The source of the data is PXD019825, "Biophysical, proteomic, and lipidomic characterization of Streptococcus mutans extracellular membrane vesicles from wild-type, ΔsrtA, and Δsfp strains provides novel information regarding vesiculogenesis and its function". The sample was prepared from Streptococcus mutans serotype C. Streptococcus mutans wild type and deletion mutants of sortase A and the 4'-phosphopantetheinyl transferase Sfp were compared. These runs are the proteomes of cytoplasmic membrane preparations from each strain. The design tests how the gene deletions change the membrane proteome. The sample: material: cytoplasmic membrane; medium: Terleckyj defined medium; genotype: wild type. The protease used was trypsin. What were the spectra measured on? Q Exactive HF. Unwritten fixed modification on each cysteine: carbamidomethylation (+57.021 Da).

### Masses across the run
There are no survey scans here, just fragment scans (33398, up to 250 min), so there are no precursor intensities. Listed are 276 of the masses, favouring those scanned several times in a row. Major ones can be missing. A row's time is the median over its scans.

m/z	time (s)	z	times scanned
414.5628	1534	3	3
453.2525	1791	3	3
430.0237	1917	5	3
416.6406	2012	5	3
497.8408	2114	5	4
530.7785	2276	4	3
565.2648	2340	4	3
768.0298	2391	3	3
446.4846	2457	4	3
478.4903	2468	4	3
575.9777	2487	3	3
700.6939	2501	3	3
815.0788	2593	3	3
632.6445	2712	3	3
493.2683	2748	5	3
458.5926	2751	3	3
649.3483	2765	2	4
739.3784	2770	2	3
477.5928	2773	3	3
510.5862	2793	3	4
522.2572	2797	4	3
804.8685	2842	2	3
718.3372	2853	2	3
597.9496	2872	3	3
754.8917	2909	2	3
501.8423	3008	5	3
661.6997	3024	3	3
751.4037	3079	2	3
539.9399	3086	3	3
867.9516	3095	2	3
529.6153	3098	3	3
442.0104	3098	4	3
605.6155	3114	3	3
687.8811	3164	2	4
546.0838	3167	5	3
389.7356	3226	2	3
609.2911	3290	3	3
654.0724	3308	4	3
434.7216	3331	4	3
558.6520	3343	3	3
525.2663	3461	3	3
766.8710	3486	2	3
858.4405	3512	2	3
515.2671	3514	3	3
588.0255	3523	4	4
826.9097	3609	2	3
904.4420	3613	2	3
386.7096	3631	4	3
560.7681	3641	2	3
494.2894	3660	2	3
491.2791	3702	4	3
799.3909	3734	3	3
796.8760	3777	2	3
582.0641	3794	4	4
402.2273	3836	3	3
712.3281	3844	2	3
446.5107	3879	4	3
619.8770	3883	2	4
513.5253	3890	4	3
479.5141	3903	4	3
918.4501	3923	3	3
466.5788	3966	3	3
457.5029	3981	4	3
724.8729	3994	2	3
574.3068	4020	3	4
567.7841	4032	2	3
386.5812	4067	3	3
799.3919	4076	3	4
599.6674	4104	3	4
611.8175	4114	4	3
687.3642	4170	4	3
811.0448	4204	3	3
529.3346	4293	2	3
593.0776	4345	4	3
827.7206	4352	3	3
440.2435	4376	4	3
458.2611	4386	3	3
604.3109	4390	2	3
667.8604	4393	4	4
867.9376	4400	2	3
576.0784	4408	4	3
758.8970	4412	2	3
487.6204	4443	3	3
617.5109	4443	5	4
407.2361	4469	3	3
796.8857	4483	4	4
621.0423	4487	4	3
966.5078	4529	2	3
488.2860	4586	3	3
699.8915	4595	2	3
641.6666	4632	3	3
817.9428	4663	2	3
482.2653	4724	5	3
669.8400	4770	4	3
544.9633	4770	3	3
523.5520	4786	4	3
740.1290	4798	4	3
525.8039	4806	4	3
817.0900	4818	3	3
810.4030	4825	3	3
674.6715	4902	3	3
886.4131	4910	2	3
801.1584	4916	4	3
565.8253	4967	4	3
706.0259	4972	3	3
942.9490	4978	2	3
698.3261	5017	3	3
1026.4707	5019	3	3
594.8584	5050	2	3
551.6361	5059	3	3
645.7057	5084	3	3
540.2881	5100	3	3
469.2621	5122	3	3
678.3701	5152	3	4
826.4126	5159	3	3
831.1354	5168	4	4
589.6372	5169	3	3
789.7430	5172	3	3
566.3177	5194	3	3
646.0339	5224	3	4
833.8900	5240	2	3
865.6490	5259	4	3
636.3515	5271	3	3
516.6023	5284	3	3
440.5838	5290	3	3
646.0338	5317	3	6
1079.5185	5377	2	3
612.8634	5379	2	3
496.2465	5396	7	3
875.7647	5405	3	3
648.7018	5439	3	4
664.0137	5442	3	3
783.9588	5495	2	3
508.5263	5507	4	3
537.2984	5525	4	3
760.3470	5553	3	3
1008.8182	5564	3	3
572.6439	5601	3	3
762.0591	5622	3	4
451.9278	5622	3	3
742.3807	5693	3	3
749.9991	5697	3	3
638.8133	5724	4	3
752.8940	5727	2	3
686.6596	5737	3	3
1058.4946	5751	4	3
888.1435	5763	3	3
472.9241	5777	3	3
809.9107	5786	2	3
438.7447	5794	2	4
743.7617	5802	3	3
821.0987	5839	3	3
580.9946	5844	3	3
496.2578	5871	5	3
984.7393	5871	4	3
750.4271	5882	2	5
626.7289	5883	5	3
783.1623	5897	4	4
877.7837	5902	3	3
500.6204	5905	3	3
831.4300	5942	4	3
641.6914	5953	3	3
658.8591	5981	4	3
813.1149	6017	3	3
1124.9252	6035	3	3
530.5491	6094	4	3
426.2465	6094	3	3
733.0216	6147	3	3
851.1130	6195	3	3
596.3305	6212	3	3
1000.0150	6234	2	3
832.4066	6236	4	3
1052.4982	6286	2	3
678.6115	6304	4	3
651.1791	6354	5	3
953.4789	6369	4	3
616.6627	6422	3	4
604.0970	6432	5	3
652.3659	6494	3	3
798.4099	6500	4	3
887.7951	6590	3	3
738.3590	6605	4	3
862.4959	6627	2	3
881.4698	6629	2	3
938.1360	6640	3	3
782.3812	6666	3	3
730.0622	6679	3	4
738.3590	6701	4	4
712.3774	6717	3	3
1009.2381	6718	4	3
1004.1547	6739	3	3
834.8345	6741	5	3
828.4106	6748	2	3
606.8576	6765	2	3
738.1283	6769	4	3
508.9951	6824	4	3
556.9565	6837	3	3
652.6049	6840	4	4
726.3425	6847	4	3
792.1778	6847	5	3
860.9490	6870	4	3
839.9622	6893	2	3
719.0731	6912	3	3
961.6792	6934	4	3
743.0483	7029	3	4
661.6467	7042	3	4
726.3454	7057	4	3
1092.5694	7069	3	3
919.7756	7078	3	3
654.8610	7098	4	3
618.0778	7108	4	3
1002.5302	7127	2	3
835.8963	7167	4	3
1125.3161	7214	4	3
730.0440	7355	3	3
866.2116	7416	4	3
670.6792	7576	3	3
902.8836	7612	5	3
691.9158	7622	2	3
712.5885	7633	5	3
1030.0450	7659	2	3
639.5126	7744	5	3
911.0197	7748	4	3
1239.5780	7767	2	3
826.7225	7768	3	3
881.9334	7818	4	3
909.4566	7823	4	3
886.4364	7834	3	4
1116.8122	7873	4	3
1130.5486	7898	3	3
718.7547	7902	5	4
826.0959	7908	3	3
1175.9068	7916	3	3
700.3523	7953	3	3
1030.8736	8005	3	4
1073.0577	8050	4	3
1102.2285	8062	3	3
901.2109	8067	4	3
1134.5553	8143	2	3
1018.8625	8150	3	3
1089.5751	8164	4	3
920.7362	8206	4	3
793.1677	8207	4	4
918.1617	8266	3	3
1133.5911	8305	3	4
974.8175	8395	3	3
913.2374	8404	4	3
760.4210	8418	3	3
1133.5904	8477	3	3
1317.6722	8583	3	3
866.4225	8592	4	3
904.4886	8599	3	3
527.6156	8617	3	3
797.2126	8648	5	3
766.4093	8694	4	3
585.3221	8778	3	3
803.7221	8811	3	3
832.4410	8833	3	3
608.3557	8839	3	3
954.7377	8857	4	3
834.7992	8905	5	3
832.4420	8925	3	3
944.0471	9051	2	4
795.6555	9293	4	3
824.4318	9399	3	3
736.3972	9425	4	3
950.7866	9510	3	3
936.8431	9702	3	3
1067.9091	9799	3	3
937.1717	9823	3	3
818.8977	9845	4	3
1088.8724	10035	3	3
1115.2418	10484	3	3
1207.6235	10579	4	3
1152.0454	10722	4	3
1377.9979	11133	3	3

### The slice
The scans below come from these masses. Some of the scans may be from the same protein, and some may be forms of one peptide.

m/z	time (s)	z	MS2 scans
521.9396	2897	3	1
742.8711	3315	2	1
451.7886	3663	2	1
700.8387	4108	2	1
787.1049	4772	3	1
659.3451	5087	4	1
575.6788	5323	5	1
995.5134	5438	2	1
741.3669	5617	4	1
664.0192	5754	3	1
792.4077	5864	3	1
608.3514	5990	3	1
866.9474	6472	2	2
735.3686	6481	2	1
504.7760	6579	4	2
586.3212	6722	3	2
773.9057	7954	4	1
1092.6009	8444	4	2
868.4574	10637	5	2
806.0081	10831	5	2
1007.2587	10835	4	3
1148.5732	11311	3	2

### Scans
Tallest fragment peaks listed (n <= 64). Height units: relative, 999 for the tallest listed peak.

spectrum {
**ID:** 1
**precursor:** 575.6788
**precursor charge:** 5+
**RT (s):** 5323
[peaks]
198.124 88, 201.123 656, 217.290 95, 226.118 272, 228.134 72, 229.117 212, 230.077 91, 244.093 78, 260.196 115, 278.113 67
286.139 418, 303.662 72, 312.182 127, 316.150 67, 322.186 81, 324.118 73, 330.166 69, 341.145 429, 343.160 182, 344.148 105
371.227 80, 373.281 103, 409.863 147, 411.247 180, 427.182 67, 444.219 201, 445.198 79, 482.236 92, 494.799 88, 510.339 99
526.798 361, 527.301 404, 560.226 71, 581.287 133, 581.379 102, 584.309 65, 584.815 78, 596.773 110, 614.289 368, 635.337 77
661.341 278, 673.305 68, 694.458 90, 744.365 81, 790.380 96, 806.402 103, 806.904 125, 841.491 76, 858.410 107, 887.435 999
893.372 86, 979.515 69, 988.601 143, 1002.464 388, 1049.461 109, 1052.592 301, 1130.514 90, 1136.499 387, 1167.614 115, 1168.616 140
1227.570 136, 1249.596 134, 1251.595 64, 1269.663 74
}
Labelled peaks: 286.139 b3, 312.182 y2, 316.150 internal DIS, 341.145 internal PQD, 409.863 y10^3+, 411.247 y3, 444.219 y7^2+, 614.289 y10^2+, 661.341 y5, 790.380 y6, 887.435 y7, 979.515 b10, 1002.464 y8, 1130.514 y9, 1227.570 y10
Candidate sequences:
1) GLDISGVTHVYNYDIPQDPESYVHR [strong, 90%]
Protein: DEAD-box ATP-dependent RNA helicase CshA (cshA, A0AAX1K0W5)
Looks chimeric with: INDLTDPNM(+15.99)LAHLLK, 3+, precursor 575.31. Ions: 228.134 b2, 260.196 y2, 343.160 b3, 373.281 y3, 510.339 y4, 581.379 y5, 694.458 y6, 841.491 y7, 1052.592 y9, 1167.614 y10

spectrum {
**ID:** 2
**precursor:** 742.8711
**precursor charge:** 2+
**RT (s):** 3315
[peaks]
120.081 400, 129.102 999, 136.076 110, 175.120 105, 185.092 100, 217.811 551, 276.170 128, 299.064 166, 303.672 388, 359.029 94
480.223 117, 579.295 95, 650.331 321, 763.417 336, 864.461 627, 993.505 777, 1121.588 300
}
Labelled peaks: 120.081 immonium F, 175.120 y1, 276.170 internal FK, 480.223 y4, 579.295 y5, 650.331 y6, 763.417 y7, 864.461 y8, 993.505 y9, 1121.588 y10
Candidate sequences:
1) ESFKETLAVMSSR [very strong, 99%]
Protein: Peptidase (SMU_2153c, Q8DRR6)

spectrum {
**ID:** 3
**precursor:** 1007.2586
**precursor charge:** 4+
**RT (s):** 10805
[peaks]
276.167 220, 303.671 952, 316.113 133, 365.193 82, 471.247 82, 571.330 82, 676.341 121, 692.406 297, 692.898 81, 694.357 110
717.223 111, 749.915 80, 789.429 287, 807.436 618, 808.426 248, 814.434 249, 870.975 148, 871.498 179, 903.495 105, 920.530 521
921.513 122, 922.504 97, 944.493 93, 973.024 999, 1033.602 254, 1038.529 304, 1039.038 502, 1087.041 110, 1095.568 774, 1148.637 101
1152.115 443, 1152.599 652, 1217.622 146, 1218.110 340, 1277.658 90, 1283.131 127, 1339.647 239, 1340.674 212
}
Labelled peaks: 276.167 y2, 316.113 internal DEA, 365.193 b3, 471.247 internal ILDE, 571.330 y10^2+, 676.341 b6-H2O, 692.406 y12^2+, 694.357 b6, 749.915 y13^2+, 789.429 b7-H2O, 807.436 b7, 814.434 y14^2+, 870.975 y15^2+, 903.495 b8-NH3, 920.530 b8, 973.024 y17^2+, 1033.602 b9, 1038.529 y18^2+, 1039.038 y18^2+ iso1, 1087.041 y19-NH3^2+, 1095.568 y19^2+, 1148.637 b10, 1152.115 y20^2+, 1217.622 y21^2+, 1277.658 b11, 1339.647 y23^2+
Candidate sequences:
1) LNHVETLILDEADEMLNMGFLEDIEAIISRVPETR [very strong, 99%]
Protein: DEAD-box ATP-dependent RNA helicase CshA (cshA, A0AAX1K0W5)

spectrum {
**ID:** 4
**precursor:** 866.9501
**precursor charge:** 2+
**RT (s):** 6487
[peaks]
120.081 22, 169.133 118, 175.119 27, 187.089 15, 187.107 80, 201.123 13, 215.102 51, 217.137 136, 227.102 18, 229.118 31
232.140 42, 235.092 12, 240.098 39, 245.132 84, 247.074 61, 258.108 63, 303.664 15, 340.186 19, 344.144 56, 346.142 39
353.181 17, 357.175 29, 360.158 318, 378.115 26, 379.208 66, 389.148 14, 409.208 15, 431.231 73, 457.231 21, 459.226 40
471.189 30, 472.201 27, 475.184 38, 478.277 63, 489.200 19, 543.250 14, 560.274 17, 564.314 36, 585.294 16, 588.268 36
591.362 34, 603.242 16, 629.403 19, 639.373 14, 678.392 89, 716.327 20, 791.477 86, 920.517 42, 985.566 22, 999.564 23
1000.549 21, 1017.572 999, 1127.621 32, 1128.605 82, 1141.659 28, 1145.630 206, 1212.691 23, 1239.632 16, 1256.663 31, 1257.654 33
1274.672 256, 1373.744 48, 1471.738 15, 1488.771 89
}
Labelled peaks: 120.081 immonium F, 175.119 y1, 187.107 internal DV-CO, 201.123 internal LS, 215.102 internal DV, 217.137 a2, 227.102 internal PE, 229.118 internal VE, 232.140 y2, 240.098 internal EQ-H2O, 245.132 b2, 247.074 internal MD, 258.108 internal EQ, 340.186 internal PEL, 344.144 internal DVE, 346.142 internal MDV, 357.175 internal VEQ, 360.158 b3, 379.208 y3, 431.231 a4, 459.226 b4, 472.201 internal DVEQ, 475.184 internal MDVE, 478.277 y4, 560.274 a5, 564.314 y10-H2O^2+, 588.268 b5, 591.362 y5, 639.373 internal PELSIV, 678.392 y6, 716.327 b6, 791.477 y7, 920.517 y8, 999.564 y9-H2O, 1000.549 y9-NH3, 1017.572 y9, 1127.621 y10-H2O, 1128.605 y10-NH3, 1145.630 y10, 1256.663 y11-H2O, 1257.654 y11-NH3, 1274.672 y11, 1373.744 y12, 1471.738 y13-NH3, 1488.771 y13
Candidate sequences:
1) LMDVEQPELSIVFGR [very strong, 99%]
Protein: DEAD-box ATP-dependent RNA helicase CshA (cshA, A0AAX1K0W5)

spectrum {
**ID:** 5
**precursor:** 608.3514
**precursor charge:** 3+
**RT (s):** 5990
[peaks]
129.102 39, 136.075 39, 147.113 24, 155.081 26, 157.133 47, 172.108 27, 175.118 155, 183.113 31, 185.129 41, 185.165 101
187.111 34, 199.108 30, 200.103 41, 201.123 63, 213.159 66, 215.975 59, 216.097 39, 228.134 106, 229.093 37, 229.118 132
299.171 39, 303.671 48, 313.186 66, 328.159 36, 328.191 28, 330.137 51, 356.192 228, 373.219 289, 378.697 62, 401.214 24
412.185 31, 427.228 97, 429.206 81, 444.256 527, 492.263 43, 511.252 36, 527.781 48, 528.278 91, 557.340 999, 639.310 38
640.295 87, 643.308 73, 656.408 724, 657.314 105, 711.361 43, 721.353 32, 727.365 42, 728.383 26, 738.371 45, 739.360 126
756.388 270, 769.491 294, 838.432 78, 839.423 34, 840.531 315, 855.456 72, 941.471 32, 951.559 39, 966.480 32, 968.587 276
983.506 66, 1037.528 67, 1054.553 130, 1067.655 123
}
Labelled peaks: 157.133 internal AL-CO, 172.108 internal QA-CO, 175.118 y1, 185.129 internal AL, 185.165 internal LV-CO, 187.111 y3^2+, 199.108 internal PT, 200.103 internal QA, 201.123 a2, 213.159 internal LV, 216.097 internal TN, 228.134 internal VQ, 229.093 internal NN, 229.118 b2, 299.171 internal VQA, 313.186 internal NVV, 328.159 internal NNV, 356.192 y3-NH3, 373.219 y3, 427.228 y4-NH3, 429.206 internal VTNN, 444.256 y4, 557.340 y5, 639.310 b6-H2O, 640.295 b6-NH3, 656.408 y6, 657.314 b6, 738.371 b7-H2O, 739.360 b7-NH3, 756.388 b7, 769.491 y7, 838.432 b8-NH3, 840.531 y8, 855.456 b8, 951.559 y9-NH3, 966.480 b9-NH3, 968.587 y9, 983.506 b9, 1037.528 b10-NH3, 1054.553 b10, 1067.655 y10
Candidate sequences:
1) IDVTNNVVQALVIAPTR [very strong, 99%]
Protein: DEAD-box ATP-dependent RNA helicase CshA (cshA, A0AAX1K0W5)

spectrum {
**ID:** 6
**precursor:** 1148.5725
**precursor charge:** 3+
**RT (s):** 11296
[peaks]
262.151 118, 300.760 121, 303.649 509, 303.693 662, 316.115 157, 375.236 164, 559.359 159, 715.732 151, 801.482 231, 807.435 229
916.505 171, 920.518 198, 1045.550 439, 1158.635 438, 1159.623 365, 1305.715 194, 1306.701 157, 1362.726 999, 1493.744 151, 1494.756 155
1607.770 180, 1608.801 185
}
Labelled peaks: 262.151 y2, 316.115 internal DEA, 375.236 y3, 559.359 y5, 801.482 y7, 807.435 b7, 916.505 y8, 920.518 b8, 1045.550 y9, 1158.635 y10, 1305.715 y11, 1362.726 y12, 1608.801 y28^2+
Candidate sequences:
1) LNHVETLILDEADEMLNMGFLEDIEAIISR [strong, 90%]
Protein: DEAD-box ATP-dependent RNA helicase CshA (cshA, A0AAX1K0W5)

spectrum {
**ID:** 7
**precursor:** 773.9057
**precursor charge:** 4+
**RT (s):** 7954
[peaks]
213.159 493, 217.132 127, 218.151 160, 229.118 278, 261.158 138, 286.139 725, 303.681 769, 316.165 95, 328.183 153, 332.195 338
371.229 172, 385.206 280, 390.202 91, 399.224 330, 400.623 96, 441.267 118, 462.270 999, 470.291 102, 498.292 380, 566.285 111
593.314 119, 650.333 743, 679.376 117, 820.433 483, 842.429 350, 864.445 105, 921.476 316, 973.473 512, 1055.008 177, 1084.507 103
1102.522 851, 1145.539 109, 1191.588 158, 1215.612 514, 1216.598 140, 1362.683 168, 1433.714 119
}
Labelled peaks: -
Candidate sequences: none found
Some peaks fit a peptide that may have been co-isolated: GLDIVIVTTANTDEESRELLTGLGMPFAK, 4+, precursor 773.41. Ions: 218.151 y2, 286.139 b3, 399.224 b4, 462.270 y4, 498.292 b5, 593.314 y5, 650.333 y6, 820.433 y8

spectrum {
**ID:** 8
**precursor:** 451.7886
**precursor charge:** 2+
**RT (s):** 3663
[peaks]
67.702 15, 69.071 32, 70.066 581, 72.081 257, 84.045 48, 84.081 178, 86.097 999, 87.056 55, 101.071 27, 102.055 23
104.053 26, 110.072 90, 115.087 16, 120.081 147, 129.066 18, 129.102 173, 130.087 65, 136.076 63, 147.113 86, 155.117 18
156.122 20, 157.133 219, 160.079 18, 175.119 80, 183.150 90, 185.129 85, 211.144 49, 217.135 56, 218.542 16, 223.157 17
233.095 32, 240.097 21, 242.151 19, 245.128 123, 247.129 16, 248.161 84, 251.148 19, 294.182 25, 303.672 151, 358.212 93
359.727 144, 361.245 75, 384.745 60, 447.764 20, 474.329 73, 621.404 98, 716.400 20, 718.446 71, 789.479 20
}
Labelled peaks: 70.066 immonium P, 84.081 immonium K-NH3, 86.097 immonium L/I, 120.081 immonium F, 129.102 y1-H2O, 130.087 y1-NH3, 147.113 y1, 157.133 a2, 185.129 b2, 217.135 internal PF-CO, 245.128 internal PF, 248.161 y2, 358.212 internal PFI, 359.727 y6^2+, 361.245 y3, 474.329 y4, 621.404 y5, 718.446 y6, 789.479 y7
Candidate sequences:
1) IAPFILTK [very strong, 99%]
Protein: AzlD domain-containing protein (IGS65_005920, A0AAX1K0L1)

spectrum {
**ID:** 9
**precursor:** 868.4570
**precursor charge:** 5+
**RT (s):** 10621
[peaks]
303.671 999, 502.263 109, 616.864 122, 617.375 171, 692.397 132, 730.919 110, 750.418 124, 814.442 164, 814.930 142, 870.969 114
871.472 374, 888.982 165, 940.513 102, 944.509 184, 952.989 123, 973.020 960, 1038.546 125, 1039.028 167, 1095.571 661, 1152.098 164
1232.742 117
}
Compared with scan 3, this peptide measures about 312.24 Da heavier. The peaks in common include that scan's y12^2+, y14^2+, y15^2+, y17^2+, y18^2+, y19^2+ and y20^2+.
Labelled peaks: 502.263 y4, 616.864 b11^2+, 692.397 y12^2+, 730.919 b13^2+, 814.442 y14^2+, 870.969 y15^2+, 940.513 y8-NH3, 944.509 y16^2+, 952.989 b17^2+, 973.020 y17^2+, 1038.546 y18^2+, 1095.571 y19^2+, 1152.098 y20^2+, 1232.742 b11
Candidate sequences:
1) ALKLNHVETLILDEADEMLNMGFLEDIEAIISRVPETR [strong, 90%]
Protein: DEAD-box ATP-dependent RNA helicase CshA (cshA, A0AAX1K0W5)

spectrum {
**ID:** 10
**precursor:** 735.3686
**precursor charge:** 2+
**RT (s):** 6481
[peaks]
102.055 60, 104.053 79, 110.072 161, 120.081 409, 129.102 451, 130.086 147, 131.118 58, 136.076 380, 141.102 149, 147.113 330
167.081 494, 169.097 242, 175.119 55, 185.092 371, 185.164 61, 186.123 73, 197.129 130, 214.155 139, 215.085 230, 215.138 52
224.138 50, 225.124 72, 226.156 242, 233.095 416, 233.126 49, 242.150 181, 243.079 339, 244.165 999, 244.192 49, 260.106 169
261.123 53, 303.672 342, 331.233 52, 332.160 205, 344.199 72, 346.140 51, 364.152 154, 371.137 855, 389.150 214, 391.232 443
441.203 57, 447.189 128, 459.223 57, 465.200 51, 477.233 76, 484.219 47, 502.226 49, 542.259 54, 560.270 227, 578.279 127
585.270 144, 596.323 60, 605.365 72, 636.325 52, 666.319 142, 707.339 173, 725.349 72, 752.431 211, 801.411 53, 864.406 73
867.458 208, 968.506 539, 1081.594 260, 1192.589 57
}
Labelled peaks: 102.055 a1, 104.053 immonium M, 120.081 immonium F, 129.102 y1-H2O, 130.086 y1-NH3, 147.113 y1, 197.129 internal LT-H2O, 214.155 internal QL-CO, 215.138 internal LT, 226.156 y2-H2O, 233.095 a2, 242.150 internal QL, 243.079 b2-H2O, 244.165 y2, 260.106 internal MQ, 346.140 internal TDF-H2O, 364.152 internal TDF, 371.137 b3-H2O, 389.150 b3, 391.232 y3, 465.200 internal TDFT, 477.233 internal LTDF, 484.219 b4-H2O, 502.226 b4, 585.270 b5-H2O, 596.323 y10-H2O^2+, 605.365 y5, 752.431 y6, 867.458 y7, 968.506 y8, 1081.594 y9
Candidate sequences:
1) EMQLTDFTLFPK [very strong, 99%]
Protein: Peptidase (SMU_2153c, Q8DRR6)

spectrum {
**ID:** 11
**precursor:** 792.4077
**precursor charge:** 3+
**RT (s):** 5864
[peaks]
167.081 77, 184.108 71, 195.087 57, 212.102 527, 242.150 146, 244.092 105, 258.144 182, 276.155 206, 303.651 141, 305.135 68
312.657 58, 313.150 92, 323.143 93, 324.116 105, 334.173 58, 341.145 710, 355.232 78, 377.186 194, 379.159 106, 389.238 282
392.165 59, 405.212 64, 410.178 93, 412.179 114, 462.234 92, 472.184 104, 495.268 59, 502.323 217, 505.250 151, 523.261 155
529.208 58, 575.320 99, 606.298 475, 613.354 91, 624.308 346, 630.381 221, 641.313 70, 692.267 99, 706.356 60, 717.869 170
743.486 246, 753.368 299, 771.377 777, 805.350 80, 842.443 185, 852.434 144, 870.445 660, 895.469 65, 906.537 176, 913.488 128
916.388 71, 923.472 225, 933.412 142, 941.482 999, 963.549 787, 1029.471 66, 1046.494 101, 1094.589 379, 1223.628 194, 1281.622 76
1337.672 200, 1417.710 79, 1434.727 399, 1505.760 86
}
Labelled peaks: 184.108 internal PN-CO, 195.087 b2, 212.102 internal PN, 242.150 internal LQ, 244.092 internal NE, 258.144 y2-H2O, 276.155 y2, 303.651 b6-H2O^2+, 305.135 b3-H2O, 312.657 b6^2+, 323.143 b3, 334.173 internal GYL, 341.145 internal PNE, 355.232 internal LQI, 377.186 b7-H2O^2+, 389.238 y3, 392.165 b4-H2O, 405.212 internal YLQ, 410.178 b4, 412.179 internal APNE, 462.234 internal GYLQ, 472.184 internal PNEM, 495.268 a5, 502.323 y4, 505.250 b5-H2O, 523.261 b5, 529.208 internal PNEMG, 606.298 b6-H2O, 613.354 y5-NH3, 624.308 b6, 630.381 y5, 641.313 b12^2+, 692.267 internal PNEMGY, 717.869 y12^2+, 753.368 b7-H2O, 771.377 b7, 852.434 b8-H2O, 870.445 b8, 913.488 a9, 923.472 b9-H2O, 941.482 b9, 963.549 y8, 1094.589 y9, 1223.628 y10, 1281.622 b12, 1337.672 y11, 1417.710 y12-NH3, 1434.727 y12, 1505.760 y13
Candidate sequences:
1) HGQSITFVAPNEMGYLQIIEK [very strong, 99%]
Protein: DEAD-box ATP-dependent RNA helicase CshA (cshA, A0AAX1K0W5)

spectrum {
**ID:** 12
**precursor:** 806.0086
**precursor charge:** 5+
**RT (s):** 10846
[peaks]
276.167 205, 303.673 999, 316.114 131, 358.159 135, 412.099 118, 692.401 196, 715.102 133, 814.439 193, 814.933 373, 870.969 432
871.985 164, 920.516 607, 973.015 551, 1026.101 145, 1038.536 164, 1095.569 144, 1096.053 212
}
The same neutral mass as scan 3, at another charge. The peaks in common include that scan's b8, y2, y12^2+, y14^2+, y15^2+, y17^2+, y18^2+ and y19^2+.
Labelled peaks: 276.167 y2, 316.114 internal DEA, 358.159 internal LDE, 692.401 y12^2+, 814.439 y14^2+, 870.969 y15^2+, 920.516 b8, 973.015 y17^2+, 1038.536 y18^2+, 1095.569 y19^2+
Candidate sequences:
1) LNHVETLILDEADEMLNMGFLEDIEAIISRVPETR [weak, 60%]
2) another sequence or form [weak, 40%]
Protein: DEAD-box ATP-dependent RNA helicase CshA (cshA, A0AAX1K0W5), if the peptide is right

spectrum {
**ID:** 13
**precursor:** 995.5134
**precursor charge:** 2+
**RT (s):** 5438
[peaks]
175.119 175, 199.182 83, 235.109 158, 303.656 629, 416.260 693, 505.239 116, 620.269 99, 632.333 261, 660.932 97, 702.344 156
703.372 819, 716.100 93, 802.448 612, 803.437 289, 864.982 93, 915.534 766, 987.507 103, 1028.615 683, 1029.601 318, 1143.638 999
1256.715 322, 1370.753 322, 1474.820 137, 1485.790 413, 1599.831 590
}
Labelled peaks: 175.119 y1, 235.109 a2, 416.260 y4, 505.239 b4, 620.269 b5, 632.333 y6, 703.372 y7, 802.448 y8, 915.534 y9, 1028.615 y10, 1143.638 y11, 1256.715 y12, 1370.753 y13, 1485.790 y14, 1599.831 y15
Candidate sequences:
1) DFKNDNLDILVATDVAAR [very strong, 99%]
Protein: DEAD-box ATP-dependent RNA helicase CshA (cshA, A0AAX1K0W5)

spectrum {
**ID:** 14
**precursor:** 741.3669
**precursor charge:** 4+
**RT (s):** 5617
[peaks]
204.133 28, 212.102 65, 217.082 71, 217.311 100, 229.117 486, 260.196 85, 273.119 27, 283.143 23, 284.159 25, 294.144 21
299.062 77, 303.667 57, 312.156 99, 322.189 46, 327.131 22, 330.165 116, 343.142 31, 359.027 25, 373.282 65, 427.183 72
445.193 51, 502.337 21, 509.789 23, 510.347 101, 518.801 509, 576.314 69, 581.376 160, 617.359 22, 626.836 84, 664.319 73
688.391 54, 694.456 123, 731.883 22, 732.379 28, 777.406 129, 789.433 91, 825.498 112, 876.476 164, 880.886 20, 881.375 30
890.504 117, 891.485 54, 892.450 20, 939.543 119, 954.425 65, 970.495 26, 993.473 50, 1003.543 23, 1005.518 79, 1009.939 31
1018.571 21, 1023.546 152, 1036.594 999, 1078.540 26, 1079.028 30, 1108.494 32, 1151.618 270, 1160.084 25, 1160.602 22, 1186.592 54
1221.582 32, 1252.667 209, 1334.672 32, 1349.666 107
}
Labelled peaks: 502.337 y4, 617.359 y5, 688.391 y6, 731.883 y12^2+, 732.379 y12^2+ iso1, 789.433 y7, 876.476 y8, 1005.518 y9-H2O, 1023.546 y9, 1078.540 y18^2+, 1160.084 y19^2+, 1186.592 y10, 1221.582 b22-H2O^2+, 1349.666 y11
Candidate sequences:
1) LGAESNAYTTFDKTIYYFSTADNIKK isolated at M+1 [moderate, 75%]
2) LGAESN(+0.98)AYTTFDKTIYYFSTADNIKK [very weak, 15%]
Protein: Peptidase (SMU_2153c, Q8DRR6)

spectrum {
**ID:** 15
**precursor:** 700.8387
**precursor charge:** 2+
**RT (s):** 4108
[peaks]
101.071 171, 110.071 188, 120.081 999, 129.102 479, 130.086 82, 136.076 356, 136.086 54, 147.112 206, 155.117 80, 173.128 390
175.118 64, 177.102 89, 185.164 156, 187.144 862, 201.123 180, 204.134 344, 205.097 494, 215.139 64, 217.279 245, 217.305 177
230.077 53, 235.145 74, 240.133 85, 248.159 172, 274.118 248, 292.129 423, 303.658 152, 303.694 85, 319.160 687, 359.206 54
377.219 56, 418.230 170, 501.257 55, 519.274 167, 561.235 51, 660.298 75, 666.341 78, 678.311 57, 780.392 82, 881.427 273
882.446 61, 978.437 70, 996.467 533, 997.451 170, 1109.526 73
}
Labelled peaks: 120.081 immonium F, 129.102 y1-H2O, 130.086 y1-NH3, 147.112 y1, 173.128 internal SI-CO, 177.102 a2, 201.123 internal SI, 204.134 y2, 205.097 b2, 274.118 b3-H2O, 292.129 b3, 319.160 y3, 418.230 y4, 501.257 y5-H2O, 519.274 y5, 666.341 y6, 780.392 y7, 881.427 y8, 978.437 y9-H2O, 996.467 y9, 1109.526 y10
Candidate sequences:
1) FGSIDTNFTVN(+0.98)GK [very strong, 99%]
Protein: Peptidase (SMU_2153c, Q8DRR6)

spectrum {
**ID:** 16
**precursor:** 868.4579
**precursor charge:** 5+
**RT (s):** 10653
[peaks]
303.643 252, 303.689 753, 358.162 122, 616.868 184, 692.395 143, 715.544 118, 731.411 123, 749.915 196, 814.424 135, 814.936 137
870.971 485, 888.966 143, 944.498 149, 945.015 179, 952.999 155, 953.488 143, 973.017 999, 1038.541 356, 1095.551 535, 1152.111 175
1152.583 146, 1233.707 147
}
Same precursor as scan 9. Shared peaks include that scan's y12^2+, y14^2+, y15^2+, y16^2+, y17^2+, y18^2+, y19^2+ and y20^2+.
Labelled peaks: 616.868 b11^2+, 692.395 y12^2+, 749.915 y13^2+, 814.424 y14^2+, 870.971 y15^2+, 944.498 y16^2+, 952.999 b17^2+, 973.017 y17^2+, 1038.541 y18^2+, 1095.551 y19^2+, 1152.111 y20^2+
Candidate sequences:
1) ALKLNHVETLILDEADEMLNMGFLEDIEAIISRVPETR [strong, 90%]
Protein: DEAD-box ATP-dependent RNA helicase CshA (cshA, A0AAX1K0W5)

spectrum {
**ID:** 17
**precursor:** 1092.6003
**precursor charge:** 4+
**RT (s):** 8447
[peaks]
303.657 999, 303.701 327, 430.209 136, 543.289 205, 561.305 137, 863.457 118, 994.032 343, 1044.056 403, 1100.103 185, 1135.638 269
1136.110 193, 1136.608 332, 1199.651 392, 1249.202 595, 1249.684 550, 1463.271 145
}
Labelled peaks: 430.209 b5-H2O, 543.289 b6-H2O, 561.305 b6, 994.032 y17^2+, 1100.103 y19^2+, 1135.638 y20^2+, 1199.651 y21^2+, 1249.202 y22^2+, 1463.271 y26^2+
Candidate sequences:
1) TAAFGLPTLNKIDVTNNVVQALVIAPTRELAVQSQEELFR isolated at M+1 [weak, 50%]
2) another sequence or form [weak, 50%]
Protein: DEAD-box ATP-dependent RNA helicase CshA (cshA, A0AAX1K0W5), if the peptide is right

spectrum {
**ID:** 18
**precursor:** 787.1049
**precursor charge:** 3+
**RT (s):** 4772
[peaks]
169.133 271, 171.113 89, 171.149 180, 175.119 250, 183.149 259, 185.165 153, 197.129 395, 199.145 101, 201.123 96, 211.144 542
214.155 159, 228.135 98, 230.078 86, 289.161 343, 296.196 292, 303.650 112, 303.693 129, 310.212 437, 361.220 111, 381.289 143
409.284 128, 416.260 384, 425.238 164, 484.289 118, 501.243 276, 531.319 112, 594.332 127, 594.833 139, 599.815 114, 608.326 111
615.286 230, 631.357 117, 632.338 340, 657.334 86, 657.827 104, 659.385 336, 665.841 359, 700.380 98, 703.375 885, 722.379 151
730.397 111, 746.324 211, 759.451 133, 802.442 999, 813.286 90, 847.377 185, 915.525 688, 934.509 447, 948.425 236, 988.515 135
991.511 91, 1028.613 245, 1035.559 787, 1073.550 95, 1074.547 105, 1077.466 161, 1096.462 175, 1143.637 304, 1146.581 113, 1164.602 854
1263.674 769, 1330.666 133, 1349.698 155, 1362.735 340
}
Labelled peaks: 175.119 y1, 185.165 a2, 416.260 y4, 484.289 b4, 599.815 b10-NH3^2+, 608.326 b10^2+, 631.357 b5, 632.338 y6, 657.334 b11-NH3^2+, 665.841 b11^2+, 703.375 y7, 722.379 b12^2+, 759.451 b6, 802.442 y8, 915.525 y9, 988.515 b8, 1028.613 y10, 1073.550 y19^2+, 1143.637 y11, 1330.666 b11
Candidate sequences:
1) VLRDFKNDNLDILVATDVAAR isolated at M+1 [strong, 90%]
Protein: DEAD-box ATP-dependent RNA helicase CshA (cshA, A0AAX1K0W5)

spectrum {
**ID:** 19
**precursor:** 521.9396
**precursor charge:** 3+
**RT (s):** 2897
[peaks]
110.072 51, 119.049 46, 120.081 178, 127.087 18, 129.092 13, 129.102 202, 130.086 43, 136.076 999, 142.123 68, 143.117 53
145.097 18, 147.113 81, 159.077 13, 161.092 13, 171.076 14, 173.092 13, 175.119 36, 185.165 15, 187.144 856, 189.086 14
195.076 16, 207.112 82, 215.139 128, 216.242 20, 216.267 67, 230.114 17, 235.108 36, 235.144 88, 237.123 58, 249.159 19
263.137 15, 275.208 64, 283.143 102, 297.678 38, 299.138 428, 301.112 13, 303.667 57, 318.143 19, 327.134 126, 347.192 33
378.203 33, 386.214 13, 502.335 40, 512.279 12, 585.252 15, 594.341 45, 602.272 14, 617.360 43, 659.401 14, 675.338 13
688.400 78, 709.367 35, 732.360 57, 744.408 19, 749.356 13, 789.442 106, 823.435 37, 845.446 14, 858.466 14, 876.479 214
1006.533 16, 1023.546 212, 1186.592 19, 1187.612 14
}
Labelled peaks: 120.081 immonium F, 129.102 y1-H2O, 130.086 y1-NH3, 136.076 immonium Y, 145.097 internal TA-CO, 147.113 y1, 161.092 internal ST-CO, 171.076 internal ST-H2O, 173.092 internal TA, 187.144 a2, 189.086 internal ST, 207.112 internal FS-CO, 215.139 b2, 235.108 internal FS, 275.208 y2, 299.138 internal YY-CO, 301.112 internal ADN, 327.134 internal YY, 378.203 b3, 502.335 y4, 512.279 y9^2+, 617.360 y5, 675.338 y11^2+, 688.400 y6, 789.442 y7, 858.466 y8-H2O, 876.479 y8, 1006.533 y9-NH3, 1023.546 y9
Candidate sequences:
1) TIYYFSTADNIKK [very strong, 99%]
Protein: Peptidase (SMU_2153c, Q8DRR6)

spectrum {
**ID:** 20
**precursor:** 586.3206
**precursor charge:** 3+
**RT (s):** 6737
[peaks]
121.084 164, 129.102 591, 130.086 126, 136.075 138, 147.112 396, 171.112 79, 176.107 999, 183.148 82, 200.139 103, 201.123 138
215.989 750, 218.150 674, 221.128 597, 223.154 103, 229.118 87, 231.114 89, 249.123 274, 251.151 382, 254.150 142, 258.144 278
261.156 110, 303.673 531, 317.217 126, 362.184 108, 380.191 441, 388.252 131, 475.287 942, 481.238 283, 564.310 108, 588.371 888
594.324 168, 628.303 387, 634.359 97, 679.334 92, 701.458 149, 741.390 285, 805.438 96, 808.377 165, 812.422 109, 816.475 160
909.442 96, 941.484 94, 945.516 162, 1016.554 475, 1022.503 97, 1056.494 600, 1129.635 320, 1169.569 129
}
Labelled peaks: 129.102 y1-H2O, 130.086 y1-NH3, 147.112 y1, 171.112 internal AV, 200.139 y2-H2O, 201.123 y2-NH3, 218.150 y2, 221.128 a2, 223.154 internal LH-CO, 229.118 internal DI, 231.114 b2-H2O, 249.123 b2, 251.151 internal LH, 258.144 internal SAV, 317.217 y3, 380.191 internal ELH, 388.252 y4, 475.287 y5, 481.238 internal TELH, 588.371 y6, 628.303 b5, 701.458 y7, 741.390 b6, 805.438 y15^2+, 812.422 b7, 816.475 y8, 941.484 b8, 945.516 y9, 1016.554 y10, 1056.494 b9, 1129.635 y11, 1169.569 b10
Candidate sequences:
1) FTELHLAEDILSAVAK [very strong, 99%]
Protein: DEAD-box ATP-dependent RNA helicase CshA (cshA, A0AAX1K0W5)

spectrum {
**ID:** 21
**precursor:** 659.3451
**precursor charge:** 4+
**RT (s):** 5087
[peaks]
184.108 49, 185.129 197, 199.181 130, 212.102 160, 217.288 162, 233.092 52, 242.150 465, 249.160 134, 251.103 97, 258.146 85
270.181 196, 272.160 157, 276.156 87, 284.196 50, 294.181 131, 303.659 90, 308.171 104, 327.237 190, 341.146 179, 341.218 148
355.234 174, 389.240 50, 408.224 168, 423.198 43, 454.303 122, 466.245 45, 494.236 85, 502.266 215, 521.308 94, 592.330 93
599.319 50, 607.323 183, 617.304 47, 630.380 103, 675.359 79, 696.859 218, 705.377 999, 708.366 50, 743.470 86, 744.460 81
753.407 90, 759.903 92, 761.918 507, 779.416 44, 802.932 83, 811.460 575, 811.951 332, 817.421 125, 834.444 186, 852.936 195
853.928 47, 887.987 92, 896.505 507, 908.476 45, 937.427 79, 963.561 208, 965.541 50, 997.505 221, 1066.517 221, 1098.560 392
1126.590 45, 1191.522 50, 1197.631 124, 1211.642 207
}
Labelled peaks: 258.146 y2-H2O, 276.156 y2, 389.240 y3, 599.319 b12^2+, 630.380 y5, 743.470 y6, 779.416 b8, 802.932 y14^2+, 963.561 y8, 1126.590 b11, 1197.631 b12
Candidate sequences:
1) AGKHGQSITFVAPNEMGYLQIIEK isolated at M+3 [moderate, 65%]
2) AGKHGQSITFVAPN(+0.98)EMGYLQIIEK isolated at M+2 [very weak, 25%]
Protein: DEAD-box ATP-dependent RNA helicase CshA (cshA, A0AAX1K0W5)

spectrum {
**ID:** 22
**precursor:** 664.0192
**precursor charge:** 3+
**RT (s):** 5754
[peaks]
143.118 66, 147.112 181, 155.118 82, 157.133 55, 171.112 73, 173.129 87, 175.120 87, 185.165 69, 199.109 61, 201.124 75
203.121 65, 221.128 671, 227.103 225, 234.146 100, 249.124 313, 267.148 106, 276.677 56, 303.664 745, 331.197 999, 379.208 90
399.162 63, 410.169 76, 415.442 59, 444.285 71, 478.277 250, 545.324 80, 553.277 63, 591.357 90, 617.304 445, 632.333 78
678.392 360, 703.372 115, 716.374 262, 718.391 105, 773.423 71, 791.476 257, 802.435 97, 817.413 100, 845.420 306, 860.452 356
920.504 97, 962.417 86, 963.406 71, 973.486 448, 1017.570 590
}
Relative to scan 4, this peptide measures about 257.15 Da heavier. Shared peaks include scan 4's y1, y3, y4, y5, y6, y7, y8 and y9. Shifted by that mass: that scan's b3 to 617.304 (b5 here), b4 to 716.374 (b6 here), b5 to 845.420 (b7 here), b6 to 973.486 (b8 here).
Labelled peaks: 175.120 y1, 379.208 y3, 478.277 y4, 591.357 y5, 617.304 b5, 678.392 y6, 716.374 b6, 791.476 y7, 845.420 b7, 920.504 y8, 973.486 b8, 1017.570 y9
Candidate sequences:
1) TRLMDVEQPELSIVFGR [very strong, 99%]
Protein: DEAD-box ATP-dependent RNA helicase CshA (cshA, A0AAX1K0W5)

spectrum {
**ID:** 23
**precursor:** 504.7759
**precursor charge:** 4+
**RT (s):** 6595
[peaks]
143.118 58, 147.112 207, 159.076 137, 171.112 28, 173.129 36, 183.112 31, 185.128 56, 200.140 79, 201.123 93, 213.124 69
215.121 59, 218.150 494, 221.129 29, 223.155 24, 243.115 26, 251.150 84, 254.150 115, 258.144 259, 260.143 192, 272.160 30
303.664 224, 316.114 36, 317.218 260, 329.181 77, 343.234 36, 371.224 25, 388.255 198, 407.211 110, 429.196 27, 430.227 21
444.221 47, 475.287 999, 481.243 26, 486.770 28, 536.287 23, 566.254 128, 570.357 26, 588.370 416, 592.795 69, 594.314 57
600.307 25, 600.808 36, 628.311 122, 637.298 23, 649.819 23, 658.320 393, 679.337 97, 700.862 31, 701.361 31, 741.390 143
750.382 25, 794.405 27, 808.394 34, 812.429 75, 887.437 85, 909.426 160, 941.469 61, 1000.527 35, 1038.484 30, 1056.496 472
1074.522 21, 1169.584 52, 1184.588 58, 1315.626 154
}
Compared with scan 20, the neutral mass is about 259.13 Da heavier. The peaks in common include scan 20's y1, y2, y3, y4, y5 and y6. Shifted by that mass: scan 20's b5 to 887.437 (b7 here), b6 to 1000.527 (b8 here), b9 to 1315.626 (b11 here).
Labelled peaks: 143.118 internal AV-CO, 147.112 y1, 159.076 internal SA, 171.112 internal AV, 185.128 internal LA, 200.140 y2-H2O, 201.123 y2-NH3, 218.150 y2, 223.155 internal LH-CO, 243.115 b2-NH3, 251.150 internal LH, 254.150 internal LSA-H2O, 258.144 internal SAV, 260.143 b2, 272.160 internal LSA, 316.114 internal AED, 317.218 y3, 329.181 internal SAVA, 371.224 y4-NH3, 388.255 y4, 407.211 b3, 429.196 internal LAED, 444.221 b7^2+, 475.287 y5, 481.243 internal TELH, 536.287 b9^2+, 570.357 y6-H2O, 588.370 y6, 600.808 b10^2+, 637.298 b5, 658.320 b11^2+, 750.382 b6, 887.437 b7, 1000.527 b8, 1315.626 b11
Candidate sequences:
1) MKFTELHLAEDILSAVAK [very strong, 99%]
Protein: DEAD-box ATP-dependent RNA helicase CshA (cshA, A0AAX1K0W5)

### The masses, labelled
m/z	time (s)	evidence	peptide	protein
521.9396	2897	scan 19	TIYYFSTADNIKK	Peptidase (Q8DRR6)
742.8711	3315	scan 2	ESFKETLAVMSSR	Peptidase (Q8DRR6)
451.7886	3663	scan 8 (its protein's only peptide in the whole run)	IAPFILTK	AzlD domain-containing protein (A0AAX1K0L1) (rests on one peptide)
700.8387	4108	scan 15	FGSIDTNFTVN(+0.98)GK	Peptidase (Q8DRR6)
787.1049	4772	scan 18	VLRDFKNDNLDILVATDVAAR isolated at M+1	cshA
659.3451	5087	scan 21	AGKHGQSITFVAPNEMGYLQIIEK isolated at M+3 (uncertain)	cshA
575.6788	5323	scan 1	GLDISGVTHVYNYDIPQDPESYVHR	cshA
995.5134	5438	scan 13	DFKNDNLDILVATDVAAR	cshA
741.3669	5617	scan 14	LGAESNAYTTFDKTIYYFSTADNIKK isolated at M+1 (uncertain)	Peptidase (Q8DRR6)
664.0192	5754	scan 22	TRLMDVEQPELSIVFGR	cshA
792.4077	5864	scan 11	HGQSITFVAPNEMGYLQIIEK	cshA
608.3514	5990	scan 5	IDVTNNVVQALVIAPTR	cshA
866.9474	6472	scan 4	LMDVEQPELSIVFGR	cshA
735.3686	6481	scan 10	EMQLTDFTLFPK	Peptidase (Q8DRR6)
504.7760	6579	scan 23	MKFTELHLAEDILSAVAK	cshA
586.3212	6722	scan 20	FTELHLAEDILSAVAK	cshA
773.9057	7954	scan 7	not assigned	-
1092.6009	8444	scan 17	TAAFGLPTLNKIDVTNNVVQALVIAPTRELAVQSQEELFR isolated at M+1 (uncertain)	cshA, if the peptide is right
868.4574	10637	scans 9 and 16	ALKLNHVETLILDEADEMLNMGFLEDIEAIISRVPETR	cshA
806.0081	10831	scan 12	LNHVETLILDEADEMLNMGFLEDIEAIISRVPETR (uncertain)	cshA, if the peptide is right
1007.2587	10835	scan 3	LNHVETLILDEADEMLNMGFLEDIEAIISRVPETR	cshA
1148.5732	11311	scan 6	LNHVETLILDEADEMLNMGFLEDIEAIISR	cshA

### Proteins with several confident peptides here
- Scans 1, 3, 4, 5, 6, 9, 11, 13, 16, 18, 20, 21, 22 and 23: 13 peptides of DEAD-box ATP-dependent RNA helicase CshA (cshA, A0AAX1K0W5). These scans cover residues 1-18, 63-79, 138-175, 231-247, 281-326 and 333-356 of its 517 residues. Scans 12 and 17 may belong here too.
- Scans 2, 10, 14, 15 and 19: 5 peptides of Peptidase (SMU_2153c, Q8DRR6). These scans cover residues 35-60, 92-117 and 419-430 of its 430 residues.